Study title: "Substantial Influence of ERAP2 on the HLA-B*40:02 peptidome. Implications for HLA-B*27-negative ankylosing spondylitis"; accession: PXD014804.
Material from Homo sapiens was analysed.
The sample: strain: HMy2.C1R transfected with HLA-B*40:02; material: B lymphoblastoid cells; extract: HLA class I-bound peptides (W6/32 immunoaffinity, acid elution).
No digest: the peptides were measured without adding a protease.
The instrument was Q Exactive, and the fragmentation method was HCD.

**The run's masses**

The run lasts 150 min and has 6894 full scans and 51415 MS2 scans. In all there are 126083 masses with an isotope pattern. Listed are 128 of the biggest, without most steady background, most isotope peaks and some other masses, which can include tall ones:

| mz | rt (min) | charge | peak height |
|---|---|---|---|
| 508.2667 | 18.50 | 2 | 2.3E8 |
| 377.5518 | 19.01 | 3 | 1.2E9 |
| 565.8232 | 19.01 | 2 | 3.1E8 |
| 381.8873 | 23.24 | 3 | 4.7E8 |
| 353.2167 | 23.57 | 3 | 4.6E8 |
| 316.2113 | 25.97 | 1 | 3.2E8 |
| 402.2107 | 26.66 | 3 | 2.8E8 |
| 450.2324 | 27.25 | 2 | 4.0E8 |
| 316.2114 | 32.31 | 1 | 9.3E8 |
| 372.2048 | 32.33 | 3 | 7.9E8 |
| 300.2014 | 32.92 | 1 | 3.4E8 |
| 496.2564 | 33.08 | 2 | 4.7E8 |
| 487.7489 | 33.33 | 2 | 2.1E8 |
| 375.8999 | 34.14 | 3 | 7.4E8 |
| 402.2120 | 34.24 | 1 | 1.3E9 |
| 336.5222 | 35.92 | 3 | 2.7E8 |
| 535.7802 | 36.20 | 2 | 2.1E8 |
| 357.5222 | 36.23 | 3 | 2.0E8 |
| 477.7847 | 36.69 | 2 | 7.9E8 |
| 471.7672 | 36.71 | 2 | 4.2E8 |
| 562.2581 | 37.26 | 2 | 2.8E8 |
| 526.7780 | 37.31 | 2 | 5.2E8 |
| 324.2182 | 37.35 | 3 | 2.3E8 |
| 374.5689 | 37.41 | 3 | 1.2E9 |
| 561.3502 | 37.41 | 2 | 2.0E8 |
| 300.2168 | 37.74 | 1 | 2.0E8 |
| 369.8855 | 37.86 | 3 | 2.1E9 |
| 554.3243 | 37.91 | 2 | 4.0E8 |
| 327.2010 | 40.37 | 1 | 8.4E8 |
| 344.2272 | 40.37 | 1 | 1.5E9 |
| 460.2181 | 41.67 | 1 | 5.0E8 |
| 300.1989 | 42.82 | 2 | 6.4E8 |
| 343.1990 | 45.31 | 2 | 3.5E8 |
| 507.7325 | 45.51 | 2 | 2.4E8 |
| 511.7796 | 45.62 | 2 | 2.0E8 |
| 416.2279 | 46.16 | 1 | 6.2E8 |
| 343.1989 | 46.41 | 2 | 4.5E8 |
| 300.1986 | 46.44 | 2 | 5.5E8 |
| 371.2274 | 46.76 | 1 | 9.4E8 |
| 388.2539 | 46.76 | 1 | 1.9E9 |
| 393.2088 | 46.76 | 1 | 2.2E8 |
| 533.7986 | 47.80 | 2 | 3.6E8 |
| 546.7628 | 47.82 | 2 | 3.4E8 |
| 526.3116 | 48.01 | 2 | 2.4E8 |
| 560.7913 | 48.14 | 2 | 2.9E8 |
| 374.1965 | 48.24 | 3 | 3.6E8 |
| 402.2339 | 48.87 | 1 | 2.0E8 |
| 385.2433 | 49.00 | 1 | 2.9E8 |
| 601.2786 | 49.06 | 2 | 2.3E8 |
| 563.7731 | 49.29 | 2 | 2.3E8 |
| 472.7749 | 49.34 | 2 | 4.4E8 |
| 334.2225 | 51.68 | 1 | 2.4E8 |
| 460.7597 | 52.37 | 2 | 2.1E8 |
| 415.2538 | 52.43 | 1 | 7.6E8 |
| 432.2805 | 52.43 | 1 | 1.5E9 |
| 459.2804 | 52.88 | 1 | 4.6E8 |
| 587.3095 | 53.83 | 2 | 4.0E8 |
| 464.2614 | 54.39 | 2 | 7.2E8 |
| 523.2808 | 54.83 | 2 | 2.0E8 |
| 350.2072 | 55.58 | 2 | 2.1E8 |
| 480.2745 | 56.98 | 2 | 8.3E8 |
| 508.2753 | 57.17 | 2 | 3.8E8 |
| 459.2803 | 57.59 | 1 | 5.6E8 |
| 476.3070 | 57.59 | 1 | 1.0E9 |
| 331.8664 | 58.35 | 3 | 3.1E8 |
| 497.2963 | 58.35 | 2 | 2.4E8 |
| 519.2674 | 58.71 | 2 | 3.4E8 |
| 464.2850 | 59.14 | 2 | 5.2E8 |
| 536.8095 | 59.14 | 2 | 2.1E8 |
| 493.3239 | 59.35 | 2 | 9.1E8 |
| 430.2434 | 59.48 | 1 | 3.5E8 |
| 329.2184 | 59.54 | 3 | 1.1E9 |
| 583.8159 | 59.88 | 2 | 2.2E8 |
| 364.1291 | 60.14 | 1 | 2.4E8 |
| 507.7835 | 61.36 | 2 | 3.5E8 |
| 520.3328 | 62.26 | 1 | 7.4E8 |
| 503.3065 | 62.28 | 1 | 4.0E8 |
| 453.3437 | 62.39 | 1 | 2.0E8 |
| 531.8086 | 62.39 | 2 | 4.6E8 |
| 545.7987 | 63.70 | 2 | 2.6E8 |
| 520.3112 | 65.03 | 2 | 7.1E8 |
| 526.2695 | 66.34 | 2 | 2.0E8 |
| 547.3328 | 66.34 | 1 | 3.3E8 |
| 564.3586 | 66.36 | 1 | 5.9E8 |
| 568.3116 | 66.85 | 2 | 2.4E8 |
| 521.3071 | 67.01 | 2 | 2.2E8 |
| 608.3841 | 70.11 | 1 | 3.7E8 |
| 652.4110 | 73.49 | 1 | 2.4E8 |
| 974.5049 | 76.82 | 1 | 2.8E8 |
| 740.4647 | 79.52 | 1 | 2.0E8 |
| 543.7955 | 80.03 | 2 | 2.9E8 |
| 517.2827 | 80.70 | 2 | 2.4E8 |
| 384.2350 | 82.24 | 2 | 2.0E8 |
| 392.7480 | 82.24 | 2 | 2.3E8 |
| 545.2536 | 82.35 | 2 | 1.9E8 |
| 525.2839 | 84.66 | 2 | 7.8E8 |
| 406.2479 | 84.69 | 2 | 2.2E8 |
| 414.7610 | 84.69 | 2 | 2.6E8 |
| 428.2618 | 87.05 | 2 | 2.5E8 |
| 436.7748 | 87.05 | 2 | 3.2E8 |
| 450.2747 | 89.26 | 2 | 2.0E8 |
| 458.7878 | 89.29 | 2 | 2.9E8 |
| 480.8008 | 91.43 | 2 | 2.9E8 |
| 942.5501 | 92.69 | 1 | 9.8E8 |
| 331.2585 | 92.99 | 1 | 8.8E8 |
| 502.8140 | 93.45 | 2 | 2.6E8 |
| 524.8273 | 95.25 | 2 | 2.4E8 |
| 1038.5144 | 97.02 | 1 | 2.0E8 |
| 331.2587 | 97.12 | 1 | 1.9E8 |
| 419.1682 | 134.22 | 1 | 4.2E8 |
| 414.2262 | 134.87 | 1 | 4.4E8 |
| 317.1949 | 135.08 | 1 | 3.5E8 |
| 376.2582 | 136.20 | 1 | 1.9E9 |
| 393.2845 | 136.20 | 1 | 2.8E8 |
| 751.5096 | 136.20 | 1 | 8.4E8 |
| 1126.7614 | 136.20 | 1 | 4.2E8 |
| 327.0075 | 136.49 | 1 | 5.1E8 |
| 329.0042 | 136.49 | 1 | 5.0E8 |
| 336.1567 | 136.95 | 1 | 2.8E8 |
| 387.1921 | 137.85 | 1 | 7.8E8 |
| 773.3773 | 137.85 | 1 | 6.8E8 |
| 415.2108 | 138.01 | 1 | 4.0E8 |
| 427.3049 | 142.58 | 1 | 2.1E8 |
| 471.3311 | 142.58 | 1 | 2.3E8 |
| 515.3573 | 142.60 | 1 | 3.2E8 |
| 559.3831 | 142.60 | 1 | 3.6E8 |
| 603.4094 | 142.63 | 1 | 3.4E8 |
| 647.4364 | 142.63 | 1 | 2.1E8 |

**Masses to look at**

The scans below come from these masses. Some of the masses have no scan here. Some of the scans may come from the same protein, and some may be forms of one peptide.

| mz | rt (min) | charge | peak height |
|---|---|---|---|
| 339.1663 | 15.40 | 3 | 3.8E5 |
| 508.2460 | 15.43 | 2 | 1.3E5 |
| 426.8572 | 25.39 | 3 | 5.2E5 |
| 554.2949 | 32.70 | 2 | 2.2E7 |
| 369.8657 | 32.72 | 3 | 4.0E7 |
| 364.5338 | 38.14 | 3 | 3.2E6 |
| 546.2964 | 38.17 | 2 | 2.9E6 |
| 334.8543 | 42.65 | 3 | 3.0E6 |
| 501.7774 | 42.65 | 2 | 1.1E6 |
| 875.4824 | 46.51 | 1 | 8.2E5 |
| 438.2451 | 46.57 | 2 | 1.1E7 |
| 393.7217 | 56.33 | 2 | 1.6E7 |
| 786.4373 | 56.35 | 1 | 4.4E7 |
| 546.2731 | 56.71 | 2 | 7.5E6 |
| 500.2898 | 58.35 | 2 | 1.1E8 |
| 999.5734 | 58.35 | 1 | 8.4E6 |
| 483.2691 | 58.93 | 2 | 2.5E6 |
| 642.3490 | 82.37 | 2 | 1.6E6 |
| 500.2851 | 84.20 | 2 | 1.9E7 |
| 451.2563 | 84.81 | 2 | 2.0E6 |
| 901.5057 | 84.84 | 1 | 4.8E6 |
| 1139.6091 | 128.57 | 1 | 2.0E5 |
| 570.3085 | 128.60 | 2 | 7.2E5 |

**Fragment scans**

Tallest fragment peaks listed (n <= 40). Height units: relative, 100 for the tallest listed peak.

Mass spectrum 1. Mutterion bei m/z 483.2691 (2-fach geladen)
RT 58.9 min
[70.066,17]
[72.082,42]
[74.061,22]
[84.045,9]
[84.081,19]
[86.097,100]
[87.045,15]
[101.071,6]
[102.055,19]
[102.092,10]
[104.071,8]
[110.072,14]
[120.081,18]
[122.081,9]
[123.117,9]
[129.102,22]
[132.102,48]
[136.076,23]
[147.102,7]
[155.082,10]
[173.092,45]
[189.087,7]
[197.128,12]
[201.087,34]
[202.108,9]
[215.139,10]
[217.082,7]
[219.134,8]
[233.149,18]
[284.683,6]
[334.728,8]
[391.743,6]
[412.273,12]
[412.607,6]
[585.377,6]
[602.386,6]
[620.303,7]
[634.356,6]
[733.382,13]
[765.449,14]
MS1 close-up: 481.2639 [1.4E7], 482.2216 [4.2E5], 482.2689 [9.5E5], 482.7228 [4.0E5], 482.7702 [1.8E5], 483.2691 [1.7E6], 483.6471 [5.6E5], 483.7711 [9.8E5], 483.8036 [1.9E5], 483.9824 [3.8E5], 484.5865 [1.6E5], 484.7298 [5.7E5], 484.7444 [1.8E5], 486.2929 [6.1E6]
Peptide call: AEYKQLTL
Confidence: high
Alternatives: nothing close
Ions assigned:
T immonium: 74.061
E-H2O immonium: 84.045
K-NH3 immonium: 84.081
L/I immonium: 86.097
Q immonium: 101.071
E immonium: 102.055
y1: 132.102
Y immonium: 136.076
a2: 173.092
b2: 201.087
y2-H2O: 215.139
y2: 233.149
y5: 602.386
b5: 620.303
b6: 733.382
y6: 765.449

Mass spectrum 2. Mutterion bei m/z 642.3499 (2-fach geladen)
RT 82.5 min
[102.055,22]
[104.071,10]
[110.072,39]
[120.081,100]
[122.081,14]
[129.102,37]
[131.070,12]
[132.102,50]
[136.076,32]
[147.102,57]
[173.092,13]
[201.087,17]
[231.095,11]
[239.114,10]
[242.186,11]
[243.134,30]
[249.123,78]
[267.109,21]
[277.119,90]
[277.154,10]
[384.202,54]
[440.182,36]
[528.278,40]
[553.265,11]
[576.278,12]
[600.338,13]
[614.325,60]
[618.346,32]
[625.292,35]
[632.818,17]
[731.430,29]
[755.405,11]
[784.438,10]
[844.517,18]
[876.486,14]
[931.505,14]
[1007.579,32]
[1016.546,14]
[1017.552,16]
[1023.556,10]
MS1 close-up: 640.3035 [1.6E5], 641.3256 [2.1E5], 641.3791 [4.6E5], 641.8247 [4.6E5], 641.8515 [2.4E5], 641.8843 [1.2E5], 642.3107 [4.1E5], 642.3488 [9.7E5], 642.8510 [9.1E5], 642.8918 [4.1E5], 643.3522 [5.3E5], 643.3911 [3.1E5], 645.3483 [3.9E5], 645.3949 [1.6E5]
Peptide call: FEYLLKQTEL
Confidence: high
Alternatives: nothing close
Ions assigned:
E immonium: 102.055
F immonium: 120.081
y1: 132.102
Y immonium: 136.076
int. LK: 242.186
y2-H2O: 243.134
a2: 249.123
b2: 277.119
int. YL: 277.154
b3: 440.182
b4: 553.265
y5-H2O: 600.338
y5: 618.346
y6: 731.430
y7: 844.517
y8: 1007.579
b8: 1023.556

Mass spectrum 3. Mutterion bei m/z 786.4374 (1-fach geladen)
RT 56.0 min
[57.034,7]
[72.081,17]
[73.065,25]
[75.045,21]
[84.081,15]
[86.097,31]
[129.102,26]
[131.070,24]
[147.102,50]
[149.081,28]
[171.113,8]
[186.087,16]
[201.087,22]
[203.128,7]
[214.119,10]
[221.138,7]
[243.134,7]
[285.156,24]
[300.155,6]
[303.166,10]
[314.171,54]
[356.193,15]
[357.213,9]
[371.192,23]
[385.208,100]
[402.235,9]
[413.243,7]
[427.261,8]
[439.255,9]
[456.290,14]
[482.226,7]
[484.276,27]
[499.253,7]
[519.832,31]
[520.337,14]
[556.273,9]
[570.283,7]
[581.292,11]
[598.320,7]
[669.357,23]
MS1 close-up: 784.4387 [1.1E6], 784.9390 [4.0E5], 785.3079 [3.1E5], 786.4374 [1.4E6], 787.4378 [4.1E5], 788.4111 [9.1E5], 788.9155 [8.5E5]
Peptide call: AEIAVNAV
Confidence: high
Alternatives: nothing close
Ions assigned:
V immonium: 72.081
L/I immonium: 86.097
y2-H2O: 171.113
int. NA: 186.087
b2: 201.087
int. VN: 214.119
int. EI: 243.134
y3-H2O: 285.156
y3: 303.166
b3: 314.171
int. AVNA: 356.193
a4: 357.213
b4: 385.208
y4: 402.235
int. EIAV: 413.243
b5: 484.276
b6-NH3: 581.292
b6: 598.320
b7: 669.357

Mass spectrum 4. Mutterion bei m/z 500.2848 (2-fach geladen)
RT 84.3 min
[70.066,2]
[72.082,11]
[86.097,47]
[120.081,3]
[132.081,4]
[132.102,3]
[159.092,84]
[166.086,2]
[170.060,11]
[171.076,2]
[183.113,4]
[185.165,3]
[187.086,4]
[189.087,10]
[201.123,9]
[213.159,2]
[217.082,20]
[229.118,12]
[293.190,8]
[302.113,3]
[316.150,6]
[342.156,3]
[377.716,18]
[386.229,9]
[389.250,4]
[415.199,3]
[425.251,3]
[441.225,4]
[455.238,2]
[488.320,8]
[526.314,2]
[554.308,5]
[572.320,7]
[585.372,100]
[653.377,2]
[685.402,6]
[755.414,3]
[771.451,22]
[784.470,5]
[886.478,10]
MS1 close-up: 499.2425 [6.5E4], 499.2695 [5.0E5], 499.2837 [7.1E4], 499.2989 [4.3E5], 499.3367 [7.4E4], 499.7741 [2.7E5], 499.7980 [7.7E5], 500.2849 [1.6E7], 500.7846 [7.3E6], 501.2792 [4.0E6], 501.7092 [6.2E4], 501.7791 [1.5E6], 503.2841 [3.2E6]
Peptide call: LDWPVRTL
Confidence: high
Alternatives: nothing close
Ions assigned:
P immonium: 70.066
V immonium: 72.082
L/I immonium: 86.097
y1: 132.102
W immonium: 159.092
a2: 201.123
b2: 229.118
y5^2: 293.190
int. DW: 302.113
y6-NH3^2: 377.716
y6^2: 386.229
y3: 389.250
b3: 415.199
y4: 488.320
y5: 585.372
y6: 771.451
y7: 886.478

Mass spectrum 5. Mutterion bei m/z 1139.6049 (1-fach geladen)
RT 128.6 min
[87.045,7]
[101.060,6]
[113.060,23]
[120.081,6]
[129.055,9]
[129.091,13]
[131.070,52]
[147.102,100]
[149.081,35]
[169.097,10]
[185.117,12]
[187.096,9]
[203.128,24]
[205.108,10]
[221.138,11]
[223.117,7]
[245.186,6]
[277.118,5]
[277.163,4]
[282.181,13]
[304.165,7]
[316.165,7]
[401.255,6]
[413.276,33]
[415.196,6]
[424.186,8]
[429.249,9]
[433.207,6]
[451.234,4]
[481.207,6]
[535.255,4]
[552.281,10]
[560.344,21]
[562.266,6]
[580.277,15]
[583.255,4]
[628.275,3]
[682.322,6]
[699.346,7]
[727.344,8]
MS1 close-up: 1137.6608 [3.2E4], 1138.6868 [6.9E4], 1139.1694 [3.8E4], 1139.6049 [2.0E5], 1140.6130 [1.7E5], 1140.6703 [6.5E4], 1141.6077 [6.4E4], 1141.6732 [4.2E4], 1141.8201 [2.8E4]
Peptide call: FEFGVFPAIL
Confidence: fairly high
Alternatives: nothing close
Ions assigned:
F immonium: 120.081
y2: 245.186
b2: 277.118
int. PAI: 282.181
int. FGV: 304.165
int. FPA: 316.165
y4: 413.276
b3: 424.186
int. FPAI: 429.249
int. EFGV: 433.207
int. FGVF: 451.234
b4: 481.207
a5: 552.281
y5: 560.344
b5-H2O: 562.266
b5: 580.277
a6: 699.346
b6: 727.344

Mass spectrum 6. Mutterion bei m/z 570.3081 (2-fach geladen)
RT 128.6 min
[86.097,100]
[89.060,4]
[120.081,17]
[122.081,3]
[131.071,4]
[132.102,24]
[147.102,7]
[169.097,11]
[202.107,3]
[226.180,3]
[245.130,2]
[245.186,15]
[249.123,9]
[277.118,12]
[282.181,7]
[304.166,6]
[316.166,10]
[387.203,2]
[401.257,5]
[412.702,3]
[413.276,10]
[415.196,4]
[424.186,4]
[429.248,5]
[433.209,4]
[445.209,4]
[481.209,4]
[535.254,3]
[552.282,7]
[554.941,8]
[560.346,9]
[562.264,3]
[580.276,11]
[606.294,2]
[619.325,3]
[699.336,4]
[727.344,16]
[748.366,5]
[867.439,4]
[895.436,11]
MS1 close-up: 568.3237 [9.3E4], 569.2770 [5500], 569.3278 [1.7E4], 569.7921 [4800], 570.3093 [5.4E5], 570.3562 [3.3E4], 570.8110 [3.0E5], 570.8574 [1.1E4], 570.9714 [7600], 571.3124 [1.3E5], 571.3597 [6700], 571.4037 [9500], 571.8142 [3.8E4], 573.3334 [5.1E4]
Same neutral mass as scan 5, at another charge and at about the same time. The peaks in common include scan 5's b2, b3, b4, b5, b6, y2, y4 and y5.
Peptide call: FEFGVFPAIL
Confidence: high
Alternatives: nothing close
Ions assigned:
L/I immonium: 86.097
F immonium: 120.081
y1: 132.102
int. PA: 169.097
int. FP: 245.130
y2: 245.186
a2: 249.123
b2: 277.118
int. PAI: 282.181
int. FGV: 304.166
int. FPA: 316.166
y4: 413.276
b3: 424.186
int. FPAI: 429.248
int. EFGV: 433.209
b4: 481.209
a5: 552.282
y5: 560.346
b5-H2O: 562.264
b5: 580.276
b6: 727.344
a8: 867.439
b8: 895.436

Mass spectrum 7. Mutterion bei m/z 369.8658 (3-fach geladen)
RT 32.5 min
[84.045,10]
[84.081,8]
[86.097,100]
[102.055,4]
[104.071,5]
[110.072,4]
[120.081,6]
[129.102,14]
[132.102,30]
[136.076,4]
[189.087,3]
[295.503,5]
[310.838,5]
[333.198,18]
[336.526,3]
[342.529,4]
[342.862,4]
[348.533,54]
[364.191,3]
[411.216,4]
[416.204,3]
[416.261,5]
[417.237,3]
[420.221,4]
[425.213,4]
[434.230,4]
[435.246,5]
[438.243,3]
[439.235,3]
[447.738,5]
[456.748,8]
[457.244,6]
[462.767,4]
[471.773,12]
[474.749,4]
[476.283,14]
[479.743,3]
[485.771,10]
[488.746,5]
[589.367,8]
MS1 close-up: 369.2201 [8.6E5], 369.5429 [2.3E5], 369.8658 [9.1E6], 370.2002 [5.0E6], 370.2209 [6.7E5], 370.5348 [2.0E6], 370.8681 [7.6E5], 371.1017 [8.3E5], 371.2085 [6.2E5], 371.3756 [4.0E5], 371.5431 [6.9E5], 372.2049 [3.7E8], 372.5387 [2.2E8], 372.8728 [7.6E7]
Peptide call: M[+15.9949]ENKIRSTL
Confidence: high
Alternatives: nothing close
Ions assigned:
E-H2O immonium: 84.045
K-NH3 immonium: 84.081
L/I immonium: 86.097
E immonium: 102.055
y1: 132.102
int. ST: 189.087
precursor-CH4SO^3: 348.533
precursor-NH3^3: 364.191
y8-H2O^2: 471.773
y4: 476.283
b8-H2O^2: 479.743
b8^2: 488.746
y5: 589.367

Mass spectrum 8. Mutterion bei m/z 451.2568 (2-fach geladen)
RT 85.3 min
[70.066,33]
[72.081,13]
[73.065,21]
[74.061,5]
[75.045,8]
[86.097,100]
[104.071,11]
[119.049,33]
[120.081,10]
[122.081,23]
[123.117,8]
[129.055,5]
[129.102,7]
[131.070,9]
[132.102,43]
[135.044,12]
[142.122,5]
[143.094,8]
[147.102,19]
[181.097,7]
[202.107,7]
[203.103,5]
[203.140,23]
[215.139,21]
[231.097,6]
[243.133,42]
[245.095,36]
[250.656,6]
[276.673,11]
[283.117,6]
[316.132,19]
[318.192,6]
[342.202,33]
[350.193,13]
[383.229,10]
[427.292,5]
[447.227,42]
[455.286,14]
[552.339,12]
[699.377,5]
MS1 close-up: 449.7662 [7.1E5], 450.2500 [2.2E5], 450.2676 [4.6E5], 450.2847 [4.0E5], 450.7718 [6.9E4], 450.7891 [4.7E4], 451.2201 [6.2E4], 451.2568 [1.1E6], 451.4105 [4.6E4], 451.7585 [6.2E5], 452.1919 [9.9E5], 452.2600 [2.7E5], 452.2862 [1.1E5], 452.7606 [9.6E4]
Peptide call: LEVIPM[+15.9949]AL
Confidence: high
Alternatives: nothing close
Ions assigned:
P immonium: 70.066
V immonium: 72.081
L/I immonium: 86.097
y1: 132.102
y2: 203.140
a2: 215.139
b2: 243.133
int. PM[+15.9949]: 245.095
int. PM[+15.9949]A: 316.132
b3: 342.202
y4-CH4SO: 383.229
a4: 427.292
y4: 447.227
b4: 455.286
b5: 552.339
b6: 699.377

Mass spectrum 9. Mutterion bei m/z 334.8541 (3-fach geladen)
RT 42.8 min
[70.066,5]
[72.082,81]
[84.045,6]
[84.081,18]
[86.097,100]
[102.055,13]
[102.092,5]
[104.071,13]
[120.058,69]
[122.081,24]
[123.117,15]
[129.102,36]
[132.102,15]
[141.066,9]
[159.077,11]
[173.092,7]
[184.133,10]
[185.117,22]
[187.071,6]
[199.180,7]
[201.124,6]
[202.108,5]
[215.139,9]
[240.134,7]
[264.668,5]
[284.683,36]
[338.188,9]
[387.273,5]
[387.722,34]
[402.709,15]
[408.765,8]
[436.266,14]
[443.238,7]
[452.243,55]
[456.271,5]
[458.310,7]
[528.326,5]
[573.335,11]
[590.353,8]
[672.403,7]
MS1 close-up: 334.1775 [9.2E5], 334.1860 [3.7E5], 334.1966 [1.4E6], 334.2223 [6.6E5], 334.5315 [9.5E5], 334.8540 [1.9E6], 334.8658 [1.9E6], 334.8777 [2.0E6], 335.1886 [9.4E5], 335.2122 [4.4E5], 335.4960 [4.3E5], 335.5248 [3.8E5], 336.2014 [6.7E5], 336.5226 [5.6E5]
Peptide call: VEWRGRTV
Confidence: fairly high
Alternatives: nothing close
Ions assigned:
V immonium: 72.082
E-H2O immonium: 84.045
E immonium: 102.055
a2: 201.124
y6^2: 387.722
b7^2: 443.238
y7^2: 452.243

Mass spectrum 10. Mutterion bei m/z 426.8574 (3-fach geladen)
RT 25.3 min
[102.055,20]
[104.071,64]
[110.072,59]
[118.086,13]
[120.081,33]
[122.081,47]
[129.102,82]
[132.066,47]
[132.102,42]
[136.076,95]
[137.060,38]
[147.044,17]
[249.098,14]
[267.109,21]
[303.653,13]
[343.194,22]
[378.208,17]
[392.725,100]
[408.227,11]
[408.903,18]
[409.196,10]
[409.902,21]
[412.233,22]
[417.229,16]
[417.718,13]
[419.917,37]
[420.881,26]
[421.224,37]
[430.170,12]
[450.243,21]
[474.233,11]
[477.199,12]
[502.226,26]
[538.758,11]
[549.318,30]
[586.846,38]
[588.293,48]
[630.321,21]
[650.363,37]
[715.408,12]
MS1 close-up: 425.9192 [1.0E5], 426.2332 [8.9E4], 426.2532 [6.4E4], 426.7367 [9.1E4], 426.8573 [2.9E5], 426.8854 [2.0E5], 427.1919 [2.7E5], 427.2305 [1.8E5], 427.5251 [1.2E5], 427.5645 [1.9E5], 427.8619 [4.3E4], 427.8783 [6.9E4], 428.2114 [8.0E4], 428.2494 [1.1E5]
Peptide call: YEHANDDKSSL
Confidence: low
Alternatives: nothing close
Ions assigned:
E immonium: 102.055
H immonium: 110.072
y1: 132.102
Y immonium: 136.076
y4-NH3: 417.229
b3: 430.170
Looks chimeric with: RESEKTVRQF (3+, m/z 427.23): y3 450.243, b4 502.226, y4 549.318, b5 630.321, y5 650.363

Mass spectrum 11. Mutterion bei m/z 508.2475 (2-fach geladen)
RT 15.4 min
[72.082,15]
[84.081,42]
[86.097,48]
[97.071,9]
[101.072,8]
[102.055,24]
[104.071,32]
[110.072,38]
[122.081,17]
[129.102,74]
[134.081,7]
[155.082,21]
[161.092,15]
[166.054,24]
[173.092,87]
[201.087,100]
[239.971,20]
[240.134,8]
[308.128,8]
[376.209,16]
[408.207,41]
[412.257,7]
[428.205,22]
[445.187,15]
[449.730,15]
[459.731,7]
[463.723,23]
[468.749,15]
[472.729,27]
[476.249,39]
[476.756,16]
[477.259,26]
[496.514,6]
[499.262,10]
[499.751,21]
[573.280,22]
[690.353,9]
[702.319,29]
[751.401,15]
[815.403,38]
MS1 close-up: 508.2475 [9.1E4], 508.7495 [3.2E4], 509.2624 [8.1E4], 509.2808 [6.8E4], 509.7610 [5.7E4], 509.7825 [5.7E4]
Peptide call: AELEKHM[+15.9949]AA
Confidence: high
Alternatives: nothing close
Ions assigned:
K-NH3 immonium: 84.081
L/I immonium: 86.097
E immonium: 102.055
H immonium: 110.072
y2: 161.092
a2: 173.092
b2: 201.087
y3: 308.128
y7-CH4SO^2: 376.209
y7^2: 408.207
b7^2: 428.205
y4: 445.187
b8^2: 463.723
y8^2: 472.729
precursor-CH4SO^2: 476.249
y5: 573.280
b6-H2O: 690.353
y6: 702.319
y7: 815.403

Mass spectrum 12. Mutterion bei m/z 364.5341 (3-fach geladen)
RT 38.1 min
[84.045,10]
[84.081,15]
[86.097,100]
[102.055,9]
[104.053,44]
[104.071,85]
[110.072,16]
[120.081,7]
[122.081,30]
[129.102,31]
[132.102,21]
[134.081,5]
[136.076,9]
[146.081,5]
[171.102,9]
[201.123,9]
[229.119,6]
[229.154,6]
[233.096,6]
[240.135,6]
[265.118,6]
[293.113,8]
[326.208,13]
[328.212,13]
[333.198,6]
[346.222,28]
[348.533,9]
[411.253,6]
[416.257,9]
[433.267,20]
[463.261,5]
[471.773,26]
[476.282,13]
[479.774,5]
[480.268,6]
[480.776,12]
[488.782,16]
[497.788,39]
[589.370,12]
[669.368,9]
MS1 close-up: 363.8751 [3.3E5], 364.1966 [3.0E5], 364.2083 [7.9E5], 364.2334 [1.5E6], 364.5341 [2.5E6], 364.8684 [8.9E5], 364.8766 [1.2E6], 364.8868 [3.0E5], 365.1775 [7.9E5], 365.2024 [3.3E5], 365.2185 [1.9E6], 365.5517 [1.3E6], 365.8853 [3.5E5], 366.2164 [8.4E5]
Compared with scan 7, the neutral mass is about 16.00 Da lighter. Recurring here: scan 7's y1, y4 and y5.
Peptide call: MENKIRSTL
Confidence: high
Alternatives: nothing close
Ions assigned:
E-H2O immonium: 84.045
K-NH3 immonium: 84.081
L/I immonium: 86.097
E immonium: 102.055
M immonium: 104.053
y1: 132.102
a2: 233.096
y7^2: 416.257
y8-H2O^2: 471.773
y4: 476.282
y8^2: 480.776
y5: 589.370

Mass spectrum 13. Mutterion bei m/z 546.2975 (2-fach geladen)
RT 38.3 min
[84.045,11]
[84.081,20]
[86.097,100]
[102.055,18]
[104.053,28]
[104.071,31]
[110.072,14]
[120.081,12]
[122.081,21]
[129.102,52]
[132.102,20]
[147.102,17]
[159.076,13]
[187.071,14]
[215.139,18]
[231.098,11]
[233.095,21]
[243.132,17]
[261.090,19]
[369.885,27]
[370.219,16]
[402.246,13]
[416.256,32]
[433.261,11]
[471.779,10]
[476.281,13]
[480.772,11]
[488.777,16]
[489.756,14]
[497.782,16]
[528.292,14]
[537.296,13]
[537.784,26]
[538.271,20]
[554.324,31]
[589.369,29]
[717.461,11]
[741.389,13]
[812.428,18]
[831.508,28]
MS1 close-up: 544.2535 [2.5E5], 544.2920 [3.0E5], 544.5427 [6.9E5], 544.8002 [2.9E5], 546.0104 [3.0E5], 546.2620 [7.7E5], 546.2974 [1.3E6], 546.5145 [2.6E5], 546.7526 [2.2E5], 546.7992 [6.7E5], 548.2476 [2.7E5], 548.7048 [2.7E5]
Same neutral mass as scan 12, in a different charge state and at about the same time. Recurring here: scan 12's y1, y4, y5, y7^2 and y8^2.
Peptide call: MENKIRSTL
Confidence: high
Alternatives: nothing close
Ions assigned:
E-H2O immonium: 84.045
K-NH3 immonium: 84.081
L/I immonium: 86.097
E immonium: 102.055
M immonium: 104.053
y1: 132.102
y2-H2O: 215.139
a2: 233.095
b2: 261.090
y7^2: 416.256
y8-H2O^2: 471.779
y4: 476.281
y8^2: 480.772
precursor-H2O^2: 537.296
precursor-NH3^2: 537.784
y5: 589.369
y6: 717.461
y7: 831.508

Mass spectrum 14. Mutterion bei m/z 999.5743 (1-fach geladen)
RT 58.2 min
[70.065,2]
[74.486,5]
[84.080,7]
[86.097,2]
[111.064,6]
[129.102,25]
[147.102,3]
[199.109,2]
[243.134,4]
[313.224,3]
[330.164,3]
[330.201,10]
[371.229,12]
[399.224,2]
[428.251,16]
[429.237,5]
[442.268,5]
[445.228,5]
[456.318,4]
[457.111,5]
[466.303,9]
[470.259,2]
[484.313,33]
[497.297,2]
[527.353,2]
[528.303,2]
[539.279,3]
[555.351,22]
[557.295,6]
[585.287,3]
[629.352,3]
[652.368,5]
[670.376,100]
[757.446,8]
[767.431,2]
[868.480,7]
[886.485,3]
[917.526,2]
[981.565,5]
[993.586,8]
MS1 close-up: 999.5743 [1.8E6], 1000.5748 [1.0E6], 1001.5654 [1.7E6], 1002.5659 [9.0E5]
Peptide call: LEKIADPTL
Confidence: high
Alternatives: nothing close
Ions assigned:
P immonium: 70.065
K-NH3 immonium: 84.080
L/I immonium: 86.097
int. PT: 199.109
b2: 243.134
int. KIA: 313.224
y3: 330.201
b3: 371.229
int. KIAD: 428.251
int. EKIA: 442.268
y4: 445.228
a4: 456.318
b4-H2O: 466.303
b4: 484.313
a5: 527.353
b5: 555.351
y6: 629.352
b6-H2O: 652.368
b6: 670.376
y7: 757.446
b7: 767.431
b8: 868.480
y8: 886.485
precursor-H2O: 981.565

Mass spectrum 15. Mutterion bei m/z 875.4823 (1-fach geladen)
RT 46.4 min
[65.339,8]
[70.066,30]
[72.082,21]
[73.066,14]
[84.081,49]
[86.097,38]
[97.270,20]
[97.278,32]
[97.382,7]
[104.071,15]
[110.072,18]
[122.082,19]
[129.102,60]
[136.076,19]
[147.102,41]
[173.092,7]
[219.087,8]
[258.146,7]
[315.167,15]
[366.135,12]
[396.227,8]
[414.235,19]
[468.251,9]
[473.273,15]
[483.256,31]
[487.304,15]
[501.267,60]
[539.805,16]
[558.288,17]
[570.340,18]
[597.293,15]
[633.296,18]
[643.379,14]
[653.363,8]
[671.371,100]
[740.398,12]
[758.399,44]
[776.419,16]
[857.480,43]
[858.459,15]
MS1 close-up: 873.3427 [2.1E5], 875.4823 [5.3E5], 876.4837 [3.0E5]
Peptide call: KEGSVGLSV
Confidence: high
Alternatives: nothing close
Ions assigned:
V immonium: 72.082
K-NH3 immonium: 84.081
L/I immonium: 86.097
b2: 258.146
b3: 315.167
a5: 473.273
b5-H2O: 483.256
b5: 501.267
b6: 558.288
a7: 643.379
b7-H2O: 653.363
b7: 671.371
b8-H2O: 740.398
b8: 758.399
precursor-H2O: 857.480
precursor-NH3: 858.459

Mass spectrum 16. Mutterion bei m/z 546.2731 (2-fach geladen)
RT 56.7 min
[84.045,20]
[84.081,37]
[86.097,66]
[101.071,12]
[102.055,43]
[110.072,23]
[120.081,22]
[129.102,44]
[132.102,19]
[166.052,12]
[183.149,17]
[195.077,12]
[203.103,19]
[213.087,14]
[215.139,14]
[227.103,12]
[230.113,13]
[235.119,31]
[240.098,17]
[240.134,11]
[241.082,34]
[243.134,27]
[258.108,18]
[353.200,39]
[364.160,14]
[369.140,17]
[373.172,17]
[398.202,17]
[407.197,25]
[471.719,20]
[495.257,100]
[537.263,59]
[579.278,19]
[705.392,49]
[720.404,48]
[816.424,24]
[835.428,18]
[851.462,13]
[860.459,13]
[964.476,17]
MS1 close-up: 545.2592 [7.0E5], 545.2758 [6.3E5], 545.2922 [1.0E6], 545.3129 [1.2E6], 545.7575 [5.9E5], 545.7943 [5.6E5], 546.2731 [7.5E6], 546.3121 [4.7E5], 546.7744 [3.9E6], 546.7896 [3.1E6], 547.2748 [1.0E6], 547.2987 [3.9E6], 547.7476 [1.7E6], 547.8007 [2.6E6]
Peptide call: QEEPLPHEL
Confidence: high
Alternatives: nothing close
Ions assigned:
E-H2O immonium: 84.045
L/I immonium: 86.097
a1: 101.071
E immonium: 102.055
H immonium: 110.072
y1: 132.102
int. EP: 227.103
a2: 230.113
int. PH: 235.119
b2-H2O: 240.098
b2-NH3: 241.082
y2-H2O: 243.134
b2: 258.108
y6^2: 353.200
int. PHE: 364.160
b3-H2O: 369.140
y3: 398.202
b7-H2O^2: 407.197
b8-H2O^2: 471.719
y4: 495.257
precursor-H2O^2: 537.263
b5-H2O: 579.278
y6: 705.392
y7-H2O: 816.424

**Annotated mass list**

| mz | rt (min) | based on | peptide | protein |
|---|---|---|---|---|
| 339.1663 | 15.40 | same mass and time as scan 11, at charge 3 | AELEKHM[+15.9949]AA | RRBP1 |
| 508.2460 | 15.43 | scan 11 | AELEKHM[+15.9949]AA | RRBP1 |
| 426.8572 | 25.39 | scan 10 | YEHANDDKSSL (uncertain) | PDXDC1, if the peptide is right |
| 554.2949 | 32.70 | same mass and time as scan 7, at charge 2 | M[+15.9949]ENKIRSTL | CAPZB |
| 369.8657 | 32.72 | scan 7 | M[+15.9949]ENKIRSTL | CAPZB |
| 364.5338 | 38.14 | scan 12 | MENKIRSTL | CAPZB |
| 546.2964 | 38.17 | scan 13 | MENKIRSTL | CAPZB |
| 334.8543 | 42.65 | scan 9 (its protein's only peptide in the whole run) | VEWRGRTV | SRP68 (rests on one peptide) |
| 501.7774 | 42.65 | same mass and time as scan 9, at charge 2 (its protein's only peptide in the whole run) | VEWRGRTV | SRP68 (rests on one peptide) |
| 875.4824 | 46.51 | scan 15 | KEGSVGLSV | CDC7 |
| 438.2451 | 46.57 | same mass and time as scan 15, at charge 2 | KEGSVGLSV | CDC7 |
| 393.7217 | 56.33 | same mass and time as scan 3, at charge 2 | AEIAVNAV | CCT5 |
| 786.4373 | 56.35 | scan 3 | AEIAVNAV | CCT5 |
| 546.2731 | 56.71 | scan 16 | QEEPLPHEL | MCM3AP |
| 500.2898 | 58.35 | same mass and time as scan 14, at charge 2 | LEKIADPTL | PDXDC1 (or a close relative) |
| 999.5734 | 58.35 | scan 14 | LEKIADPTL | PDXDC1 (or a close relative) |
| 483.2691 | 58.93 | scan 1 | AEYKQLTL | UBE2G2 |
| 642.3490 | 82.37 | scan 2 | FEYLLKQTEL | SMARCA5 |
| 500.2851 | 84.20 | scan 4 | LDWPVRTL | THOC3 |
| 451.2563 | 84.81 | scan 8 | LEVIPM[+15.9949]AL | CCT5 |
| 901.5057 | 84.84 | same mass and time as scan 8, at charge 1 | LEVIPM[+15.9949]AL | CCT5 |
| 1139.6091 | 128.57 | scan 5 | FEFGVFPAIL | UBE2G2 |
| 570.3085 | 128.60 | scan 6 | FEFGVFPAIL | UBE2G2 |

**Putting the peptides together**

- Scans 1, 5 and 6: 2 peptides of Ubiquitin-conjugating enzyme E2 G2 (UBE2G2, P60604). These scans cover residues 11-18 and 49-58 of its 165 residues.
- Scans 3 and 8: 2 peptides of T-complex protein 1 subunit epsilon (CCT5, P48643). These scans cover residues 186-193 and 455-462 of its 541 residues.